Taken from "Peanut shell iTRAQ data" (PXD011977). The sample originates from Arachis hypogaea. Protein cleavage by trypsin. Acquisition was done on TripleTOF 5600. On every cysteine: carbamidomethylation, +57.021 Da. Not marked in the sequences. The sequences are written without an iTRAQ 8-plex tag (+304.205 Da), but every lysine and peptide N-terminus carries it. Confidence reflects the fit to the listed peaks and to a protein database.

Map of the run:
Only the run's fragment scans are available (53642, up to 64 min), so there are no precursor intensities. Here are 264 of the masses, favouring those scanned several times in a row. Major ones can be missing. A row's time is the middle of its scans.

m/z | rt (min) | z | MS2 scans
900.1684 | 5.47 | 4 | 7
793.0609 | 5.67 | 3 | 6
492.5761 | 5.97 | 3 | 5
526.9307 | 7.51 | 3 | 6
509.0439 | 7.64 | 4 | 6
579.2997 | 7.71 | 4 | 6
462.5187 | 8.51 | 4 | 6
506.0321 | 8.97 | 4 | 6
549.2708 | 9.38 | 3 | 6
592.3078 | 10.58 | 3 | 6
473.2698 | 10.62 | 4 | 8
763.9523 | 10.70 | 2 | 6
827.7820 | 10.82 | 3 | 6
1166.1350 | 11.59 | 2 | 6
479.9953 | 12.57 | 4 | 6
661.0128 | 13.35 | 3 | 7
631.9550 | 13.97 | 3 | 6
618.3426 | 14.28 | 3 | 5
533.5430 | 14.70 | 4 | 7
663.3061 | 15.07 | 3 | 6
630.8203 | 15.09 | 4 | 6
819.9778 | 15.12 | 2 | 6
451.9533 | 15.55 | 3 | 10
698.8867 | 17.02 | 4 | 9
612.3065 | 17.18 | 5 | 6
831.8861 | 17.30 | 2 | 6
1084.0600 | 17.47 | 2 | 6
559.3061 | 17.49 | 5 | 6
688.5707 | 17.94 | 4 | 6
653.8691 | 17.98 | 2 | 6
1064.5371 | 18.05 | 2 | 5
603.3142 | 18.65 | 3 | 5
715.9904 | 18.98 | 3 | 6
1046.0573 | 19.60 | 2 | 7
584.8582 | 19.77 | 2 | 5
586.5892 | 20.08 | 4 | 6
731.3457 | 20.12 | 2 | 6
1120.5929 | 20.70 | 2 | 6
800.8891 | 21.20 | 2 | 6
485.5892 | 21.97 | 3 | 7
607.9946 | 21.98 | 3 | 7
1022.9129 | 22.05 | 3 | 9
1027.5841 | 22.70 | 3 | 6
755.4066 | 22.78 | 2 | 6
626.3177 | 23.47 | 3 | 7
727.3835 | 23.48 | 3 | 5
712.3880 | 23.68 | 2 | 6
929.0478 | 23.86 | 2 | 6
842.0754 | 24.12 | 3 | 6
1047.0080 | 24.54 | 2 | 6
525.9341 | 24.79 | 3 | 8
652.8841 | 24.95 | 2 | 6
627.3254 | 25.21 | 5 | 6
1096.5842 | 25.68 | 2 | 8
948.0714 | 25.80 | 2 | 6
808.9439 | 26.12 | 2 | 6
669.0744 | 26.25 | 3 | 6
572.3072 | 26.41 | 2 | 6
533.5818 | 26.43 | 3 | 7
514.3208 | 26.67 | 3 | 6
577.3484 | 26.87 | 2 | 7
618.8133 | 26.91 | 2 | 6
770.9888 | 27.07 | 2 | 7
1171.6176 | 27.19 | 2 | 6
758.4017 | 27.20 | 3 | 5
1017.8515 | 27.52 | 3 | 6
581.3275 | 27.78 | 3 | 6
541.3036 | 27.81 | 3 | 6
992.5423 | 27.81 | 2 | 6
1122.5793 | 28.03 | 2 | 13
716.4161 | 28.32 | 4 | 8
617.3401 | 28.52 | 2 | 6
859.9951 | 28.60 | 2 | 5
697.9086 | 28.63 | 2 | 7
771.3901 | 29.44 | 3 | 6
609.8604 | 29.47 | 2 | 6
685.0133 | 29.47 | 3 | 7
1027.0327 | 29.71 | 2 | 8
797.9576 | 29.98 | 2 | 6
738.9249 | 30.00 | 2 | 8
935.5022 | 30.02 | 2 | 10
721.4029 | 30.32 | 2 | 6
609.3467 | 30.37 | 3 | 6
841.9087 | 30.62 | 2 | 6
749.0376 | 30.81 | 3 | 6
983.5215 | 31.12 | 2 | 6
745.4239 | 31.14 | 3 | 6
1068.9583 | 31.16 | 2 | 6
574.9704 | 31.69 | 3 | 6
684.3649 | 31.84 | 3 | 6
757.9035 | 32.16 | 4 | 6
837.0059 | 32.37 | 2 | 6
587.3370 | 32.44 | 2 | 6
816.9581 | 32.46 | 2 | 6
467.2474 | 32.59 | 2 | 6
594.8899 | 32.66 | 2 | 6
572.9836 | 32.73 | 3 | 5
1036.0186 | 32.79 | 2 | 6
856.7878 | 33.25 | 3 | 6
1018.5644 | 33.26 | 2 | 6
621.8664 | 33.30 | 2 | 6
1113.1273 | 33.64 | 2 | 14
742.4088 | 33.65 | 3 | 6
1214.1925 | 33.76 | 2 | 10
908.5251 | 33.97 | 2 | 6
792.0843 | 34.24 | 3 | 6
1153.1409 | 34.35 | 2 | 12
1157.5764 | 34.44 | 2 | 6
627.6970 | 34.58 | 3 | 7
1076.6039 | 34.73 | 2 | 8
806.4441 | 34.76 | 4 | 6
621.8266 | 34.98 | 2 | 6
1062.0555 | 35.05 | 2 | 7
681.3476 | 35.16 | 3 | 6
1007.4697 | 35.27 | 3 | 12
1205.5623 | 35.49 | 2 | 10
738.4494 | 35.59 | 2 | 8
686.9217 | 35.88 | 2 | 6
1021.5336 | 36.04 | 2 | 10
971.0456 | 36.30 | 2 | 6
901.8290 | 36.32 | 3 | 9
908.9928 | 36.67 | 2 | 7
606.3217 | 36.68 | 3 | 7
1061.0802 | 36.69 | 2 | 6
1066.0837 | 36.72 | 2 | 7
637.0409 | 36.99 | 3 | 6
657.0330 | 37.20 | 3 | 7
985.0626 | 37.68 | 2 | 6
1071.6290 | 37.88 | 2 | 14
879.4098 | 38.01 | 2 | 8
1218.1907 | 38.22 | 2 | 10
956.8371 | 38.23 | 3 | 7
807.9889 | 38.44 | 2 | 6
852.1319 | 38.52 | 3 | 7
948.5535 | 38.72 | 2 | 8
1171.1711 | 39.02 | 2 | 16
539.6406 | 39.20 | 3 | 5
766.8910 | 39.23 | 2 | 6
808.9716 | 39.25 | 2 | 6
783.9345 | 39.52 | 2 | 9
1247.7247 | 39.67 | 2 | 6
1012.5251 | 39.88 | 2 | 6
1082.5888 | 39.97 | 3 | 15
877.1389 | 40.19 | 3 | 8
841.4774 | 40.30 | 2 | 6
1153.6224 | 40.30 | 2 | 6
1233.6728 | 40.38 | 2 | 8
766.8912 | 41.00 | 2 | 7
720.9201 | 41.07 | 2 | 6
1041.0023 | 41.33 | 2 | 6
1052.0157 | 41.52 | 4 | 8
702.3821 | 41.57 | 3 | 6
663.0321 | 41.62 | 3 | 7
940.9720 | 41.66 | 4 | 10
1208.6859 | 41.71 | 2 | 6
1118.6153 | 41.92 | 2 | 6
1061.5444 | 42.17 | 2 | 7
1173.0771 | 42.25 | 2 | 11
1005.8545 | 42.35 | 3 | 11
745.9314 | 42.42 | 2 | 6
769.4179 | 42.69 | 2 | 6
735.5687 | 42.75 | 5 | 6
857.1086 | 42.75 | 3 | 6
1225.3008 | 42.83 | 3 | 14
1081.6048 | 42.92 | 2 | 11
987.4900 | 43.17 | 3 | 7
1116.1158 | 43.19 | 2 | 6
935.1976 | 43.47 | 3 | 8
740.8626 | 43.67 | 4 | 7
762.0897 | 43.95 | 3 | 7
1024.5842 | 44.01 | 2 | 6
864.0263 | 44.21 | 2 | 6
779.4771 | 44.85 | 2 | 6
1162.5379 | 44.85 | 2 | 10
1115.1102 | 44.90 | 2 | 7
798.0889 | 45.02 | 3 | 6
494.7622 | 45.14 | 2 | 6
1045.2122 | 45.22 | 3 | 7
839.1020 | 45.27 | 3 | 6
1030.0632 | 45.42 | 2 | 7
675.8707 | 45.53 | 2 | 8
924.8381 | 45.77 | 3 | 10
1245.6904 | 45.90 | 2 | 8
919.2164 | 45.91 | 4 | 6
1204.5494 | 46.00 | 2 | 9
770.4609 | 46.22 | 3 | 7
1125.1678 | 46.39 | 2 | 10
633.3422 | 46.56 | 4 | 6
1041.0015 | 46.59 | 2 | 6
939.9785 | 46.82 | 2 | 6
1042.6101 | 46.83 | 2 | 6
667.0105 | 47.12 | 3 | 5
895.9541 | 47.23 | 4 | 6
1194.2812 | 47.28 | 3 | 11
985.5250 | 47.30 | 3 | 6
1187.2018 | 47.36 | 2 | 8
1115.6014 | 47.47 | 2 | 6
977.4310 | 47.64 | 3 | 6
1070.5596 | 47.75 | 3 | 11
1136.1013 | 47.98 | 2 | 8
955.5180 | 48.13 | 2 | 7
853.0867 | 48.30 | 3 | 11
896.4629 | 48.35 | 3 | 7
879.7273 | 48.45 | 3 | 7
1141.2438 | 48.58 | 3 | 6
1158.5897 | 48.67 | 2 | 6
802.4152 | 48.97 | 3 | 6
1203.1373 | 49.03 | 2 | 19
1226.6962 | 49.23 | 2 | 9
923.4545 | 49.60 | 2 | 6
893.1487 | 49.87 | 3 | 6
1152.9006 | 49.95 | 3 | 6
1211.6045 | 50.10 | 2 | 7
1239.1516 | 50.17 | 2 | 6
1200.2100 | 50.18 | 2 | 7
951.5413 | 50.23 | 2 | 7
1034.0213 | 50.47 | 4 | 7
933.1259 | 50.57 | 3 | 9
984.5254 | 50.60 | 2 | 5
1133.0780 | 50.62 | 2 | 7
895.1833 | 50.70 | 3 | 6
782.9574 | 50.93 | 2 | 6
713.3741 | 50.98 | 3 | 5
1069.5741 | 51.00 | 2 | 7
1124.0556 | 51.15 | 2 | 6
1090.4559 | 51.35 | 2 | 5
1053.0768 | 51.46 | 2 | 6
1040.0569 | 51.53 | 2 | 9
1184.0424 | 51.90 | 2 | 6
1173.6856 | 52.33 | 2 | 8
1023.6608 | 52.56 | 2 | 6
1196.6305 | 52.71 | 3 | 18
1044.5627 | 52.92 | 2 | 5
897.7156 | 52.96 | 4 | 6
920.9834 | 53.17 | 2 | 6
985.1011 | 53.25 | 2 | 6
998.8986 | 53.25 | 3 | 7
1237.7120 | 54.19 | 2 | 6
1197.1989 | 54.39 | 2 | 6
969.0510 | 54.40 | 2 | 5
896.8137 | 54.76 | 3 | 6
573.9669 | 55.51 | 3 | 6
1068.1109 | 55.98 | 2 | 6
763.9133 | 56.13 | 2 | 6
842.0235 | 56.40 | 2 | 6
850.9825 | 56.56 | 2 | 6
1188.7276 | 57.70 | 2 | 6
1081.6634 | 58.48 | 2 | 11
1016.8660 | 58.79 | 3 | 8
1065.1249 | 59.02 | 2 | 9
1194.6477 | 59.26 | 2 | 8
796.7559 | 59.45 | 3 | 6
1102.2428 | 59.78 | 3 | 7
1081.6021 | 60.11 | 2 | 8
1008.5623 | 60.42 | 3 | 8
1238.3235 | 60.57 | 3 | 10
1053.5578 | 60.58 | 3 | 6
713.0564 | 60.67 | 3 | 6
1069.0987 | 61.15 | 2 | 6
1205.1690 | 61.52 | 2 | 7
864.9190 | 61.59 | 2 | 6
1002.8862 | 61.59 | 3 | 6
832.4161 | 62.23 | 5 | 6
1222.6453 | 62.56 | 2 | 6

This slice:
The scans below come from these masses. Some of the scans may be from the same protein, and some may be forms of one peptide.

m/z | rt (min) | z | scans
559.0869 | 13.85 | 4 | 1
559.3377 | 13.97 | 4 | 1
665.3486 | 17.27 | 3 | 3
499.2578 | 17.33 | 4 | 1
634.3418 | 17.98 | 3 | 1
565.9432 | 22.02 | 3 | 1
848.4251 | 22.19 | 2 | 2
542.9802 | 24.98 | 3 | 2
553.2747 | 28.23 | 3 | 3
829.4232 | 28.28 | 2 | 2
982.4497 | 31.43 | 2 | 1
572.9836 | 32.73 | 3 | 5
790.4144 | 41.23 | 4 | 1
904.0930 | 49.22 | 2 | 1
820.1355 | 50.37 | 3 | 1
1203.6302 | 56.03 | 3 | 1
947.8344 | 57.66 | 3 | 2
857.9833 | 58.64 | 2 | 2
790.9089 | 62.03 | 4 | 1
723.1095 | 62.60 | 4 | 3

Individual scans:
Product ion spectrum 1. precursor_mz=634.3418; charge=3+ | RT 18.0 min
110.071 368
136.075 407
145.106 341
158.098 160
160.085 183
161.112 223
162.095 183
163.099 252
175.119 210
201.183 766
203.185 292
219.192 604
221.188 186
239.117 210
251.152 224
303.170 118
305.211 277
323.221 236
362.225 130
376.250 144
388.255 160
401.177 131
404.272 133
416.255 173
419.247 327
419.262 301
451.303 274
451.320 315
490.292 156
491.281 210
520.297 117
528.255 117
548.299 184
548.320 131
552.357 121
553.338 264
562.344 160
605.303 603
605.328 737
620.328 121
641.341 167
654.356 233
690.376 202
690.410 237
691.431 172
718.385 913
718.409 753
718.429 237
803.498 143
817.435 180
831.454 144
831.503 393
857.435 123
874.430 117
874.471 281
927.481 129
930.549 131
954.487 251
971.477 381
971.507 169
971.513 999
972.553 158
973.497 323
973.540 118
Rank 1: NEGLIVPGYTHLQR
P(correct): 99%
From: argininosuccinate lyase (Ahy_A08g038550, A0A445BTQ3)
Peak labels:
718.41 → b4
605.33 → b3
136.08 → imm(Y)
831.50 → b5
110.07 → imm(H)
419.26 → b1
305.21 → tag ion
954.49 → y8-NH3
690.41 → a4
654.36 → y5
175.12 → y1
548.30 → b2
817.44 → y6
416.26 → y3
971.51 → y8
803.50 → a5
930.55 → b6
857.44 → y7-NH3
520.30 → a2

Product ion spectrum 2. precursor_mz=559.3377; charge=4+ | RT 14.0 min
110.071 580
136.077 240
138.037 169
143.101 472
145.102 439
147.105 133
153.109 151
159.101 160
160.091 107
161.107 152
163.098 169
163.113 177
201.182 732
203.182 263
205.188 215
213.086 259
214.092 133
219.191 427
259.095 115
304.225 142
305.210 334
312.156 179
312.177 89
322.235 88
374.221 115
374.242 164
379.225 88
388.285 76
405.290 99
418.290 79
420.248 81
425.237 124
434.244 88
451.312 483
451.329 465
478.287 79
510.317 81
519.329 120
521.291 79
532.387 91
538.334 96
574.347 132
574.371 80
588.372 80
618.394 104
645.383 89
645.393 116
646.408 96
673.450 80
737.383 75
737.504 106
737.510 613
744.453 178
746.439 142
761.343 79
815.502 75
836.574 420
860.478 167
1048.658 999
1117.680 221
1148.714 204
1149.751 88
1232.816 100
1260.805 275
Rank 1: KVPDVLLNTGHK at M+1
P(correct): 85%
From: NADP-dependent oxidoreductase domain-containing protein (Ahy_A05g022678, A0A445D194)
Peak labels:
1048.66 → b4
737.51 → b1
110.07 → imm(H)
451.31 → y1
836.57 → b2
305.21 → tag ion
1260.81 → b6
744.45 → b8++
860.48 → y5
746.44 → y4
425.24 → internal PDVL
645.39 → y3
1232.82 → a6
434.24 → y9+++
574.37 → b5++
588.37 → y2
478.29 → y6-H2O++

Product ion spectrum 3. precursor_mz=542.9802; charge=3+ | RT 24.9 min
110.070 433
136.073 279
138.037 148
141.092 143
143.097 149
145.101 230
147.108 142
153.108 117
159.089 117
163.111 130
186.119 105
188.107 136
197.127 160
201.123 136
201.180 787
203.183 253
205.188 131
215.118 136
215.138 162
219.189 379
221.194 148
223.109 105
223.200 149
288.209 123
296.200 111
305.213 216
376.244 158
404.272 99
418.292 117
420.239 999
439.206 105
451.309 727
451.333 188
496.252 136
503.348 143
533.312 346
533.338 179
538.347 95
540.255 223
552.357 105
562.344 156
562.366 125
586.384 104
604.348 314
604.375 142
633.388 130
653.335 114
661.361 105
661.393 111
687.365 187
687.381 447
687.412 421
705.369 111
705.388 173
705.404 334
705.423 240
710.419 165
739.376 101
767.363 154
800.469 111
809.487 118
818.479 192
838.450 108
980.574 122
Rank 1: DIATIVMQK
P(correct): 95%
From: C2H2-type domain-containing protein (Ahy_A01g002985, A0A445ERZ1)
Peak labels:
420.24 → b1
705.40 → b4
305.21 → tag ion
710.42 → y3
562.34 → y2-NH3
604.38 → y8++
809.49 → y4

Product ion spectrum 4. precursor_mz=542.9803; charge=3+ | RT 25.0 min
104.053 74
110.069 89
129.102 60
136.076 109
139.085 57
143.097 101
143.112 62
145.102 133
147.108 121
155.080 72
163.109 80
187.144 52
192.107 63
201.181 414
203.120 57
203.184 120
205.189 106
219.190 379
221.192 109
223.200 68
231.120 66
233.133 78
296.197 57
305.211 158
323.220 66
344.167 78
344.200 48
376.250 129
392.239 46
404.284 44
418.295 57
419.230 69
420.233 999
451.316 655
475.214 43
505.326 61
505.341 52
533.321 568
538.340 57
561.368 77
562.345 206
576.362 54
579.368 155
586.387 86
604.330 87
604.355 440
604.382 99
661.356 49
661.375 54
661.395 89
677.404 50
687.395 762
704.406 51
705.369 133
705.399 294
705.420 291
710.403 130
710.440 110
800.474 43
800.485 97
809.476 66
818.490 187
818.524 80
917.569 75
Same precursor as scan 3 and at about the same time. Shared peaks include scan 3's b1, b4, y3, y4 and y8++.
Rank 1: DIATIVMQK
P(correct): 99%
From: C2H2-type domain-containing protein (Ahy_A01g002985, A0A445ERZ1)
Peak labels:
420.23 → b1
687.40 → b4-H2O
451.32 → y1
533.32 → b2
604.36 → b3
705.40 → b4
562.35 → y2-NH3
818.49 → b5
305.21 → tag ion
579.37 → y2
710.40 → y3
604.38 → y8++
800.49 → b5-H2O
917.57 → b6
104.05 → imm(M)
809.48 → y4
505.33 → a2
576.36 → a3
677.40 → a4
392.24 → a1

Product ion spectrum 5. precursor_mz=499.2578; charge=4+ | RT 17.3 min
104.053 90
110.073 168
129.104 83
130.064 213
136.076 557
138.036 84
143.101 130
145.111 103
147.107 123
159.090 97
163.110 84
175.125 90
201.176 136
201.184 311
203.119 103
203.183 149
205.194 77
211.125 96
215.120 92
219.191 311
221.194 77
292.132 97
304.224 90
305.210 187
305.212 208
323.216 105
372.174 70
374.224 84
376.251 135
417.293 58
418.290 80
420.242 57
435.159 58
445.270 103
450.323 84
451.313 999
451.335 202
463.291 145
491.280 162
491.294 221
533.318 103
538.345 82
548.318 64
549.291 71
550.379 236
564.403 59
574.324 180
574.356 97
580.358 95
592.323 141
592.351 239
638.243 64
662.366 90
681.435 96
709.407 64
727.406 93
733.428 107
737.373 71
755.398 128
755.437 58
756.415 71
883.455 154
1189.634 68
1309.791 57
Rank 1: WTYQQGSSAMVK
P(correct): 99%
From: NADP-dependent oxidoreductase domain-containing protein (Ahy_A05g022678, A0A445D194)
Peak labels:
451.31 → y1
136.08 → imm(Y)
592.35 → b2
550.38 → y2
491.29 → b1
305.21 → tag ion
574.32 → b2-H2O
883.46 → b4
463.29 → a1
755.40 → b3
159.09 → imm(W)
681.44 → y3
727.41 → a3
104.05 → imm(M)
737.37 → b3-H2O
420.24 → y5++

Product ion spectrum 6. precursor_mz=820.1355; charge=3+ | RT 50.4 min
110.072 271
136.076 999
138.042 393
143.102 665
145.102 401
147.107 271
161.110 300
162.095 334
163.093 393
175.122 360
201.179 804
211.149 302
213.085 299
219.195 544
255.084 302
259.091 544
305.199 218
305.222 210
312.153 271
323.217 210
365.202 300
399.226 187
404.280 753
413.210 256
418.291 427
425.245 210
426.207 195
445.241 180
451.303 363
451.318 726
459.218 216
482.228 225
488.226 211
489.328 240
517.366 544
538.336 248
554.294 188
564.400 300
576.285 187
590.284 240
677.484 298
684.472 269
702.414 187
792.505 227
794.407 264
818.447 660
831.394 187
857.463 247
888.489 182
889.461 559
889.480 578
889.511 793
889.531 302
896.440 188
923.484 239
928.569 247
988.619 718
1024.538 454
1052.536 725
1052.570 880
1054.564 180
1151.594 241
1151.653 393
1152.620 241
Rank 1: VIEGDAYVFATPVDILK
P(correct): 99%
From: Phytoene dehydrogenase (Ahy_B04g069072, A0A444ZBM2)
Peak labels:
136.08 → imm(Y)
1052.57 → b7
404.28 → b1
451.32 → y1
988.62 → y6
818.45 → b5
889.48 → b6
517.37 → b2
564.40 → y2
677.48 → y3
312.15 → internal PVD
792.51 → y4

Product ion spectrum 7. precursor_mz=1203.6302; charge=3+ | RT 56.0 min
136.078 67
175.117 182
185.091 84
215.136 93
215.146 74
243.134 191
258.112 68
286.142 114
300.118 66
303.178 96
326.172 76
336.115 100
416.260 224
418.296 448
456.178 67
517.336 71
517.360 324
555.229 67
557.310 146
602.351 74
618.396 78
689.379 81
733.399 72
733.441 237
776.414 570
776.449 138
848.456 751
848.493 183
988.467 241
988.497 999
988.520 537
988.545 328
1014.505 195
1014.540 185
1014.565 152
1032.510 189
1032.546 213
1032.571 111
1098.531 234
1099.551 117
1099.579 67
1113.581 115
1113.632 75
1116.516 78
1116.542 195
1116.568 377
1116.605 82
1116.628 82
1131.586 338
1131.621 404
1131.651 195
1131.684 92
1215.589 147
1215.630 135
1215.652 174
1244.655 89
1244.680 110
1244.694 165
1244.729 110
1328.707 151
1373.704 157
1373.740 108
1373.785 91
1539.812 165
Rank 1: LVTDDPSVIETTLEQYGDLVQPDSSSVLQR
P(correct): 99%
From: 3-hydroxyisobutyryl-CoA hydrolase (Ahy_A02g009487, A0A445EH80)
Peak labels:
988.50 → y9
848.46 → b5
776.41 → y7
418.30 → b1
1131.62 → b8
1116.57 → y10
517.36 → b2
733.44 → b4
416.26 → y3
1032.55 → b7
243.13 → internal IE
1014.54 → b7-H2O
175.12 → y1
1244.69 → b9
1328.71 → y12
1215.63 → y11
1099.55 → y10-NH3
1373.74 → b10
336.12 → internal YGD
303.18 → y2
215.14 → internal TL
185.09 → internal PS
602.35 → y5
136.08 → imm(Y)
300.12 → internal DPS

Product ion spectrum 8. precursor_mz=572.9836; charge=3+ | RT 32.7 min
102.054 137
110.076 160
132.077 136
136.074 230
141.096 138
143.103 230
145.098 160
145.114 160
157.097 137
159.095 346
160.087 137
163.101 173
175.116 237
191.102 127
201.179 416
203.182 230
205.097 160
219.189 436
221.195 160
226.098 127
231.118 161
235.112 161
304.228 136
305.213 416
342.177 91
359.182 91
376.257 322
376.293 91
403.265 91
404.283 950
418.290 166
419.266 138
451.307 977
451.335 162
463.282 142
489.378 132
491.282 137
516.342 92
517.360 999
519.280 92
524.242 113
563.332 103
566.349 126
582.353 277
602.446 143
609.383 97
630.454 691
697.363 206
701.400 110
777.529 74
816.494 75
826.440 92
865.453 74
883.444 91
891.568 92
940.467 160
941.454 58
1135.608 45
Rank 1: VLLFGGEDMK
P(correct): 99%
From: Acyl-CoA-binding domain-containing protein (Ahy_B09g098559, A0A444XRI9)
Peak labels:
517.36 → b2
404.28 → b1
630.45 → b3
305.21 → tag ion
582.35 → y2
940.47 → y6
602.45 → a3
102.05 → imm(E)
489.38 → a2
826.44 → y4
891.57 → b6
376.29 → a1
883.44 → y5
777.53 → b4
865.45 → y5-H2O
1135.61 → b8

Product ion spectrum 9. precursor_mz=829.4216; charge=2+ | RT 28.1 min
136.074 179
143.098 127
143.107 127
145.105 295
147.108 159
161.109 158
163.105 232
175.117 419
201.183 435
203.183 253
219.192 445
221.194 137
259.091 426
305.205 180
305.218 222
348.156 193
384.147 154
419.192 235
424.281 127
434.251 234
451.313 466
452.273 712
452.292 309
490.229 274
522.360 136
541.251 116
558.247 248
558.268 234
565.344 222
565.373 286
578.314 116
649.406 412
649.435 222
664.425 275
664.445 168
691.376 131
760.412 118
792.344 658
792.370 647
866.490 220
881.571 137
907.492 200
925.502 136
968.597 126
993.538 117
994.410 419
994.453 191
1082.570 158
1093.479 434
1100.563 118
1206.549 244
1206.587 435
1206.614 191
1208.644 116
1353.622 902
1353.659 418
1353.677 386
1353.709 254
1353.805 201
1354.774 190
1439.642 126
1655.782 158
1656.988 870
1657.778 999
Rank 1: FLVSDSFPGNDR
P(correct): 99%
From: NADP-dependent glyceraldehyde-3-phosphate dehydrogenase (Ahy_A06g030536, A0A445CWK8)
Peak labels:
452.27 → b1
792.37 → y7
1206.59 → y11
1093.48 → y10
175.12 → y1
994.41 → y9
565.37 → b2
664.43 → b3
558.27 → y5
866.49 → b5
1082.57 → b7-H2O
384.15 → internal PGND
424.28 → a1

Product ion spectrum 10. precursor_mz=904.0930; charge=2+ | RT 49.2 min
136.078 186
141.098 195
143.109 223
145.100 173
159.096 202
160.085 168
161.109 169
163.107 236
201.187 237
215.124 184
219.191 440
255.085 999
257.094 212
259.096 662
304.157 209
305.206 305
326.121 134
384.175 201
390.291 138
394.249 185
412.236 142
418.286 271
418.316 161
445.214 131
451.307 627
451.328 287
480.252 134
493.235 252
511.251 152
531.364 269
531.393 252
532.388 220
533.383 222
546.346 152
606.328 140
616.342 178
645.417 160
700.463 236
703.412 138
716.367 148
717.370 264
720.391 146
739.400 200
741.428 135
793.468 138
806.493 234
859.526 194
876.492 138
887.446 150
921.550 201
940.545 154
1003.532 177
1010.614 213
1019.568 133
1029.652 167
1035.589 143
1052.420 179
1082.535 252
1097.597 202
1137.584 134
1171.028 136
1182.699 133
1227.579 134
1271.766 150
Rank 1: LQVSLITLALK
P(correct): 60%
From: argininosuccinate lyase (Ahy_A08g038550, A0A445BTQ3), if the peptide is right
Peak labels:
645.42 → b3
546.35 → b2

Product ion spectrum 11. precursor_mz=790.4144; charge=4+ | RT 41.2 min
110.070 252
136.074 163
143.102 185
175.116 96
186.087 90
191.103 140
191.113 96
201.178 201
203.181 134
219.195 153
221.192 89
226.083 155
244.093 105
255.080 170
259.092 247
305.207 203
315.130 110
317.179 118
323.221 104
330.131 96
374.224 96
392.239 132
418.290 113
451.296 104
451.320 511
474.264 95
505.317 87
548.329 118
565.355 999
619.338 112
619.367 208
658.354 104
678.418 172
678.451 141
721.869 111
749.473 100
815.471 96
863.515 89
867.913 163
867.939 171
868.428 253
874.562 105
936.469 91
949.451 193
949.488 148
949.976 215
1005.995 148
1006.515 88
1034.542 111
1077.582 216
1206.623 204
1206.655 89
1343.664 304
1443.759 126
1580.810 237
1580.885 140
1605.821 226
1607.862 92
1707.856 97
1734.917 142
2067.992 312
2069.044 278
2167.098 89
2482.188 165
Rank 1: SINPVFDEHVYEYLGVENAINK
P(correct): 99%
From: argininosuccinate lyase (Ahy_A08g038550, A0A445BTQ3)
Peak labels:
565.36 → y2
451.32 → y1
2067.99 → b15
1343.66 → b9
110.07 → imm(H)
1605.82 → b11
1077.58 → b7
619.37 → b3
1206.62 → b8
305.21 → tag ion
949.45 → b13++
867.94 → b12++
136.07 → imm(Y)
1006.00 → b14++
678.45 → y3
392.24 → b1
548.33 → y2-NH3
721.87 → b10++
749.47 → y4
815.47 → b5
186.09 → internal NA
2167.10 → b16
863.52 → y5
505.32 → b2

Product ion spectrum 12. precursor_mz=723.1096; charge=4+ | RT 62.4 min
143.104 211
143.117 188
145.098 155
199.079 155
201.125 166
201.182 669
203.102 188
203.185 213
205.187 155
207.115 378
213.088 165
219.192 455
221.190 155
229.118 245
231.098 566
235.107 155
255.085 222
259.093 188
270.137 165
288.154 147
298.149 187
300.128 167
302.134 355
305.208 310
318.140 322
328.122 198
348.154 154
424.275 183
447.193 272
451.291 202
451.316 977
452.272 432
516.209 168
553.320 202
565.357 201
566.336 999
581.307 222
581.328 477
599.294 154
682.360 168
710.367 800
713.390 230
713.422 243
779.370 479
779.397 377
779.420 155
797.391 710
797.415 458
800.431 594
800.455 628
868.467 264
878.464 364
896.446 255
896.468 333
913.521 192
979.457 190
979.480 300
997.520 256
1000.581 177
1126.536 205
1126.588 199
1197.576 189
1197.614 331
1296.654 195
Rank 1: FEESVTEAVESFTESISFDK
P(correct): 99%
From: argininosuccinate lyase (Ahy_A08g038550, A0A445BTQ3)
Peak labels:
566.34 → y2
451.32 → y1
710.37 → b3
797.39 → b4
800.46 → y4
231.10 → internal TE
581.33 → b2
452.27 → b1
779.40 → b4-H2O
878.46 → b5-H2O
302.13 → internal TEA
896.47 → b5
305.21 → tag ion
979.48 → b6-H2O
868.47 → a5
997.52 → b6
229.12 → internal VE
713.42 → y3
1126.54 → b7
553.32 → a2
1296.65 → b9
913.52 → y5
1197.58 → b8
203.10 → internal TE-CO
259.09 → internal EE
1000.58 → y6
682.36 → a3
235.11 → internal SF
288.15 → internal SVT

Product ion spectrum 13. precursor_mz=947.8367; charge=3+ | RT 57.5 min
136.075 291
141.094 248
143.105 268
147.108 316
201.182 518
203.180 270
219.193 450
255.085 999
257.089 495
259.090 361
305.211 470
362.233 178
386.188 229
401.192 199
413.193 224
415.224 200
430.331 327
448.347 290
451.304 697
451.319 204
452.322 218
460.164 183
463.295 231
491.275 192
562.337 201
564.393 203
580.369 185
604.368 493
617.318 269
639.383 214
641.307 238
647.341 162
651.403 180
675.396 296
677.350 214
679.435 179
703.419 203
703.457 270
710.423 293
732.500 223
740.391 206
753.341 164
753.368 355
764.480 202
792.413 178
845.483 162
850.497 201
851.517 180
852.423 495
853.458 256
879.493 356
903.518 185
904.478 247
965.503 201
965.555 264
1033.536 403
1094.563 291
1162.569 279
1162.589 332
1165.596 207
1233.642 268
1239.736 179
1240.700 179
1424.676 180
Rank 1: SGLDNLEEALLLQAEMMDLK
P(correct): 90%
From: Translation initiation factor IF-2, mitochondrial (Ahy_B10g101780, A0A444X0H2)
Peak labels:
305.21 → tag ion
1033.54 → b7
1162.59 → b8
1233.64 → b9
451.32 → y1
564.39 → y2
679.44 → y3

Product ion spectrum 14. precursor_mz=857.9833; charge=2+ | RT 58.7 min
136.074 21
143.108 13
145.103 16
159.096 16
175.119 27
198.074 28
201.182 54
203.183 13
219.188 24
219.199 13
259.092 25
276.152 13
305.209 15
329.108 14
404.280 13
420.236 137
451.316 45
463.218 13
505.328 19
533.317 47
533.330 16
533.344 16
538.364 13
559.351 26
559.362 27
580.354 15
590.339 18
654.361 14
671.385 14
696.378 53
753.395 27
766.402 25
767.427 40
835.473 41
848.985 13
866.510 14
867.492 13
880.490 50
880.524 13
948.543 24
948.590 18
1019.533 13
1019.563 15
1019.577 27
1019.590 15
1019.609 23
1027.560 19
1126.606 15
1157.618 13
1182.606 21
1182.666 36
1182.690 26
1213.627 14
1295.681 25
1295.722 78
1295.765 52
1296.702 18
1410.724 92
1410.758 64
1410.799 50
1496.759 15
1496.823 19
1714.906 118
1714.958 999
Rank 1: DLYAIFEGLITR
P(correct): 99%
From: At4g15545-like C-terminal domain-containing protein (Ahy_B01g055786, A0A445AX64)
Peak labels:
1714.96 → precursor
420.24 → b1
1295.72 → y11
696.38 → b3
835.47 → y7
767.43 → b4
1182.67 → y10
175.12 → y1
559.35 → y5
948.54 → y8
136.07 → imm(Y)
1027.56 → b6
505.33 → a2
533.33 → b2
1019.59 → y9
1213.63 → b8
671.39 → y6-NH3
848.99 → precursor-H2O++
880.52 → b5

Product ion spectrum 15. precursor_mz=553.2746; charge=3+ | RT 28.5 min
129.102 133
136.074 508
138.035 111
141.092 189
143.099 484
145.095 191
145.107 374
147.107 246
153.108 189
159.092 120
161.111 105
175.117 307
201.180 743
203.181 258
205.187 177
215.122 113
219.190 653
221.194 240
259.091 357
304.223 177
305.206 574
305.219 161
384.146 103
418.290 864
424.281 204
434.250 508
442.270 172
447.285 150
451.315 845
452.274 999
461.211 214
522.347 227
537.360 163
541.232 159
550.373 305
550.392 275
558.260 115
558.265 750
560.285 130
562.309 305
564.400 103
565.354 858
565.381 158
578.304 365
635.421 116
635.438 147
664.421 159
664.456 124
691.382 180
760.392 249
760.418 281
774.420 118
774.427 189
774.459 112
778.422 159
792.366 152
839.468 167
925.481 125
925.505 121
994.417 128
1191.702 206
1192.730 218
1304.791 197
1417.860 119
The same neutral mass as scan 9, at another charge and at about the same time. Recurring here: scan 9's b1, b3, y1, y5, y7 and y9.
Rank 1: FLVSDSFPGNDR
P(correct): 99%
From: NADP-dependent glyceraldehyde-3-phosphate dehydrogenase (Ahy_A06g030536, A0A445CWK8)
Peak labels:
452.27 → b1
565.35 → b2
558.27 → y5
175.12 → y1
461.21 → y4
424.28 → a1
537.36 → a2
664.42 → b3
541.23 → y5-NH3
792.37 → y7
994.42 → y9
384.15 → internal PGND

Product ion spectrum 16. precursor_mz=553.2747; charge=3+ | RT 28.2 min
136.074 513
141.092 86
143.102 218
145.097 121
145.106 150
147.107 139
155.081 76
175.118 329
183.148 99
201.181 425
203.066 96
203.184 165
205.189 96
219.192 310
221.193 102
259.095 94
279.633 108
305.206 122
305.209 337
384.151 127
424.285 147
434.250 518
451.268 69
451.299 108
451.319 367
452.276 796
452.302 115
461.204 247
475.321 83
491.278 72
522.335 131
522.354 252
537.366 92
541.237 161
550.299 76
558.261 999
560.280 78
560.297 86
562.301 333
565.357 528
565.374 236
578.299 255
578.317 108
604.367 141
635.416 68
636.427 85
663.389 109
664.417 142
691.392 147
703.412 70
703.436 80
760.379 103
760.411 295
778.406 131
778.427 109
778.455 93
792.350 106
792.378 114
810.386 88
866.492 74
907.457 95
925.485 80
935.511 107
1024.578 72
The same precursor as scan 15 and at about the same time. Recurring here: that scan's b1, b2, b3, y1, y4, y5 and y7.
Rank 1: FLVSDSFPGNDR
P(correct): 99%
From: NADP-dependent glyceraldehyde-3-phosphate dehydrogenase (Ahy_A06g030536, A0A445CWK8)
Peak labels:
558.26 → y5
452.28 → b1
565.36 → b2
305.21 → tag ion
175.12 → y1
461.20 → y4
541.24 → y5-NH3
424.29 → a1
664.42 → b3
384.15 → internal PGND
279.63 → y5++
935.51 → b6-H2O
792.35 → y7
537.37 → a2
636.43 → a3
866.49 → b5

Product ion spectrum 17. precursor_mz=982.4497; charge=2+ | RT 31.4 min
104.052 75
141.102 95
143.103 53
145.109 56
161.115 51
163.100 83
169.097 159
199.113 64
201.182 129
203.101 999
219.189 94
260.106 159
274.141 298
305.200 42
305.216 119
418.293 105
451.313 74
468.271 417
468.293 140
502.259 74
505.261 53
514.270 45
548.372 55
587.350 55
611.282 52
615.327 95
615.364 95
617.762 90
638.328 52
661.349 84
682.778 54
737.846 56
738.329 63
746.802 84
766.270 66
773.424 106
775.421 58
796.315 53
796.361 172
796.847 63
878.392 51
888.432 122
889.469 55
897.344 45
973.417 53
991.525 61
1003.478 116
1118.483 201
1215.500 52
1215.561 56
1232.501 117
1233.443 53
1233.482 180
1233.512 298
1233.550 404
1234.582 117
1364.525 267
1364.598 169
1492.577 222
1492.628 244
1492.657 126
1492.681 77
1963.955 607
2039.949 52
Rank 1: YFGTDDDDMQVVAPS
P(correct): 99%
From: Uridine kinase (Ahy_B07g088849, A0A444YFN3)
Peak labels:
203.10 → y2
468.27 → b1
274.14 → y3
1233.51 → b8
1492.63 → b10
1118.48 → b7
888.43 → b5
1003.48 → b6
773.42 → b4
104.05 → imm(M)
587.35 → a2
1215.50 → b8-H2O

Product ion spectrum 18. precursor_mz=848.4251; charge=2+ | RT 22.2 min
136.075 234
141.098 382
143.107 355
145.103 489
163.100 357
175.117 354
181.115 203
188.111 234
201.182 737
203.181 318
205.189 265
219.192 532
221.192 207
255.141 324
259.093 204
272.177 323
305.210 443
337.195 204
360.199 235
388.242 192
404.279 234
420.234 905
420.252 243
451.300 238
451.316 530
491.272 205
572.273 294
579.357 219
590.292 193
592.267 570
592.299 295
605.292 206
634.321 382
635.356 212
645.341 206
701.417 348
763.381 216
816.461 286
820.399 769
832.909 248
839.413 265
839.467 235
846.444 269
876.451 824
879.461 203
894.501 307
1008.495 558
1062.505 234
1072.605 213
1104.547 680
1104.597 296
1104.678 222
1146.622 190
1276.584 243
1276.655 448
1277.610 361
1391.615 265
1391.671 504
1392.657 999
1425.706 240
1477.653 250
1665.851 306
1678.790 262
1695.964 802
Rank 1: DGDLDLEFSQPR
P(correct): 99%
From: TFIIS N-terminal domain-containing protein (Ahy_B05g077086, A0A444Z4C8)
Peak labels:
420.23 → b1
876.45 → y7
820.40 → b5
1104.55 → y9
305.21 → tag ion
634.32 → y5
175.12 → y1
255.14 → y2-NH3
272.18 → y2
592.30 → b3
839.41 → precursor-H2O++
1276.58 → y11
1062.51 → b7
763.38 → y6

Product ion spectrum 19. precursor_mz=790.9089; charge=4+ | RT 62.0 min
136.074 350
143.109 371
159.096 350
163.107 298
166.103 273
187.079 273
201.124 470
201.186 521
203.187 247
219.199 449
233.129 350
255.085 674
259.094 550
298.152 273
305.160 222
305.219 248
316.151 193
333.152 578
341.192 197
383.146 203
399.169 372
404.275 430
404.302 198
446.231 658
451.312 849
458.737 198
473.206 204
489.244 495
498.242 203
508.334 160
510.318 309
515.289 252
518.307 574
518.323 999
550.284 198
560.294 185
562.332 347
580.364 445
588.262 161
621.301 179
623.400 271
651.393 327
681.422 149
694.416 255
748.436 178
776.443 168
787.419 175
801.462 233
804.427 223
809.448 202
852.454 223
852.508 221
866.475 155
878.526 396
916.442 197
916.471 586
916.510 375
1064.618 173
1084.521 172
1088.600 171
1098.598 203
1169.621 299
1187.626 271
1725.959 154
Rank 1: VNPWDISAVADALYSAVTMSNAEK
P(correct): 90%
From: alpha,alpha-trehalose-phosphate synthase (UDP-forming) (Ahy_A05g022397, A0A445D0K8)
Peak labels:
518.32 → b2
451.31 → y1
916.47 → b5
580.36 → y2
404.28 → b1
136.07 → imm(Y)
651.39 → y3
1169.62 → b8-H2O
1187.63 → b8
801.46 → b4
852.45 → y5
1098.60 → b7-H2O

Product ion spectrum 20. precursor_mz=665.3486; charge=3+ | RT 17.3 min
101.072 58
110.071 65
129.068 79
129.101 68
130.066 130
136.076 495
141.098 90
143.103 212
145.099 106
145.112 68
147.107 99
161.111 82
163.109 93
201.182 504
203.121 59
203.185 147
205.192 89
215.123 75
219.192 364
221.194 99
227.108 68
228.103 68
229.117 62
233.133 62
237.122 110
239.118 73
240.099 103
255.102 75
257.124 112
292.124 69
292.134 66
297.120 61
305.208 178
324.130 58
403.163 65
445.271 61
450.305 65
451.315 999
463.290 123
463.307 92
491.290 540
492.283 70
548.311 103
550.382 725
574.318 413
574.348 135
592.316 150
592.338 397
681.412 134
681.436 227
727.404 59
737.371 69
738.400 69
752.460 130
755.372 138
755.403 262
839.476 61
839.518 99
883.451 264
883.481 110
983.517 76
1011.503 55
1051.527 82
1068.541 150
Same neutral mass as scan 5, at another charge and at about the same time. The peaks in common include that scan's b1, b2, b3, b4, y1, y2 and y3.
Rank 1: WTYQQGSSAMVK
P(correct): 99%
From: NADP-dependent oxidoreductase domain-containing protein (Ahy_A05g022678, A0A445D194)
Peak labels:
451.32 → y1
550.38 → y2
491.29 → b1
136.08 → imm(Y)
574.32 → b2-H2O
592.34 → b2
883.45 → b4
755.40 → b3
681.44 → y3
1068.54 → b6
752.46 → y4
463.29 → a1
257.12 → internal QQ
1051.53 → b6-NH3
983.52 → a5
492.28 → y7++
727.40 → a3
101.07 → imm(Q)
1011.50 → b5

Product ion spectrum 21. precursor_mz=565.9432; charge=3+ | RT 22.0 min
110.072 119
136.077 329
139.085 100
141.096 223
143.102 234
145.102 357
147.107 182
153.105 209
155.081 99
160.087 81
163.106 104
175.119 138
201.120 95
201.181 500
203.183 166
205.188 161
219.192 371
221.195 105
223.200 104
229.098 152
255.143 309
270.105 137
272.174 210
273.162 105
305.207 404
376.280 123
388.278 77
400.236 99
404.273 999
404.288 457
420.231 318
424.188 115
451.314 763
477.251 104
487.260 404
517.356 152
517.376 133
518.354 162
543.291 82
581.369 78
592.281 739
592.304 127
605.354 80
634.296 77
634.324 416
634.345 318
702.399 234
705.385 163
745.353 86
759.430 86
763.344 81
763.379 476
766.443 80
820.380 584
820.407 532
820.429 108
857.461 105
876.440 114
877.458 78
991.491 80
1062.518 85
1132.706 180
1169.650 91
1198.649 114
Same neutral mass as scan 18, in a different charge state and at about the same time. The peaks in common include scan 18's b5, b7, y1, y2, y5, y6 and y7.
Rank 1: DGDLDLEFSQPR
P(correct): 99%
From: TFIIS N-terminal domain-containing protein (Ahy_B05g077086, A0A444Z4C8)
Peak labels:
592.28 → b3
820.41 → b5
763.38 → y6
634.32 → y5
487.26 → y4
255.14 → y2-NH3
272.17 → y2
705.39 → b4
175.12 → y1
876.44 → y7
400.24 → y3
745.35 → y6-H2O
1062.52 → b7
991.49 → y8

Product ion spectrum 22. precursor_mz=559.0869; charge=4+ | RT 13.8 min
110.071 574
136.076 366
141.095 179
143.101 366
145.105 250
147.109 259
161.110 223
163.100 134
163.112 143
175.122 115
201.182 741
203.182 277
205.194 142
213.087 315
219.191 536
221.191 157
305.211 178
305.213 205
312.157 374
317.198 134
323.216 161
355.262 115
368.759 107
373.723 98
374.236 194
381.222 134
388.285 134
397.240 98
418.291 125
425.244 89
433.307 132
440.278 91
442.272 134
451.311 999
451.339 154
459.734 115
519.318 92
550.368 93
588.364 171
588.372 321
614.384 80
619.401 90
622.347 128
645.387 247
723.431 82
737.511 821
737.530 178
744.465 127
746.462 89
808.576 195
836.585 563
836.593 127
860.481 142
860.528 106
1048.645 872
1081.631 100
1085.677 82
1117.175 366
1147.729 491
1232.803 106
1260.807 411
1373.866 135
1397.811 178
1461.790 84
Rank 1: KVPDVLLNTGHK
P(correct): 99%
From: NADP-dependent oxidoreductase domain-containing protein (Ahy_A05g022678, A0A445D194)
Peak labels:
451.31 → y1
1048.65 → b4
737.51 → b1
110.07 → imm(H)
836.59 → b2
1147.73 → b5
1260.81 → b6
1117.18 → precursor++
588.37 → y2
213.09 → internal PD
645.39 → y3
808.58 → a2
305.21 → tag ion
1397.81 → y10
860.48 → y5
1373.87 → b7
433.31 → y1-H2O
744.47 → b8++
1232.80 → a6
373.72 → y4++

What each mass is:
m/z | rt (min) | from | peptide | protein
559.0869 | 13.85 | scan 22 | KVPDVLLNTGHK | NADP-dependent oxidoreductase domain-containing protein (A0A445D194)
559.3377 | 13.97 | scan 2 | KVPDVLLNTGHK at M+1 | NADP-dependent oxidoreductase domain-containing protein (A0A445D194)
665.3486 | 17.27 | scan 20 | WTYQQGSSAMVK | NADP-dependent oxidoreductase domain-containing protein (A0A445D194)
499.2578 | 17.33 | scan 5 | WTYQQGSSAMVK | NADP-dependent oxidoreductase domain-containing protein (A0A445D194)
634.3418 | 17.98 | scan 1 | NEGLIVPGYTHLQR | argininosuccinate lyase (A0A445BTQ3)
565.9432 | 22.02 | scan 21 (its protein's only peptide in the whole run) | DGDLDLEFSQPR | TFIIS N-terminal domain-containing protein (A0A444Z4C8) (rests on one peptide)
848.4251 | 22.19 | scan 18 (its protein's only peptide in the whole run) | DGDLDLEFSQPR | TFIIS N-terminal domain-containing protein (A0A444Z4C8) (rests on one peptide)
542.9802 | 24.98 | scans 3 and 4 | DIATIVMQK | C2H2-type domain-containing protein (A0A445ERZ1)
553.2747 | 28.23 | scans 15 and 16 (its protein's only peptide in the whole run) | FLVSDSFPGNDR | NADP-dependent glyceraldehyde-3-phosphate dehydrogenase (A0A445CWK8) (rests on one peptide)
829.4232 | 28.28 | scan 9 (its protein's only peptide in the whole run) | FLVSDSFPGNDR | NADP-dependent glyceraldehyde-3-phosphate dehydrogenase (A0A445CWK8) (rests on one peptide)
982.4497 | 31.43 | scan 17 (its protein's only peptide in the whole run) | YFGTDDDDMQVVAPS | Uridine kinase (A0A444YFN3) (rests on one peptide)
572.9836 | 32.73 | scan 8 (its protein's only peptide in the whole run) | VLLFGGEDMK | Acyl-CoA-binding domain-containing protein (A0A444XRI9) (rests on one peptide)
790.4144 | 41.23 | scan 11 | SINPVFDEHVYEYLGVENAINK | argininosuccinate lyase (A0A445BTQ3)
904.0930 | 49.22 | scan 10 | LQVSLITLALK (uncertain) | argininosuccinate lyase (A0A445BTQ3), if the peptide is right
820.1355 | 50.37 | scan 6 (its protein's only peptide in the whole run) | VIEGDAYVFATPVDILK | Phytoene dehydrogenase (A0A444ZBM2) (rests on one peptide)
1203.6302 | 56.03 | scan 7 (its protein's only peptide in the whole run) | LVTDDPSVIETTLEQYGDLVQPDSSSVLQR | 3-hydroxyisobutyryl-CoA hydrolase (A0A445EH80) (rests on one peptide)
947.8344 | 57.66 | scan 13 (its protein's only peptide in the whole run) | SGLDNLEEALLLQAEMMDLK | Translation initiation factor IF-2, mitochondrial (A0A444X0H2) (rests on one peptide)
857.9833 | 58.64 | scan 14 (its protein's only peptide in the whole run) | DLYAIFEGLITR | At4g15545-like C-terminal domain-containing protein (A0A445AX64) (rests on one peptide)
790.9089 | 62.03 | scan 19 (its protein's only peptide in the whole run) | VNPWDISAVADALYSAVTMSNAEK | alpha,alpha-trehalose-phosphate synthase (UDP-forming) (A0A445D0K8) (rests on one peptide)
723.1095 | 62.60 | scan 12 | FEESVTEAVESFTESISFDK | argininosuccinate lyase (A0A445BTQ3)

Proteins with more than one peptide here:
- Scans 1, 11 and 12: 3 peptides of argininosuccinate lyase (Ahy_A08g038550, A0A445BTQ3). These scans cover residues 62-81, 199-212 and 465-486 of its 512 residues. Scan 10 may belong here too.
- Scans 2, 5, 20 and 22: 2 peptides of NADP-dependent oxidoreductase domain-containing protein (Ahy_A05g022678, A0A445D194). These scans cover residues 5-16 and 253-264 of its 627 residues.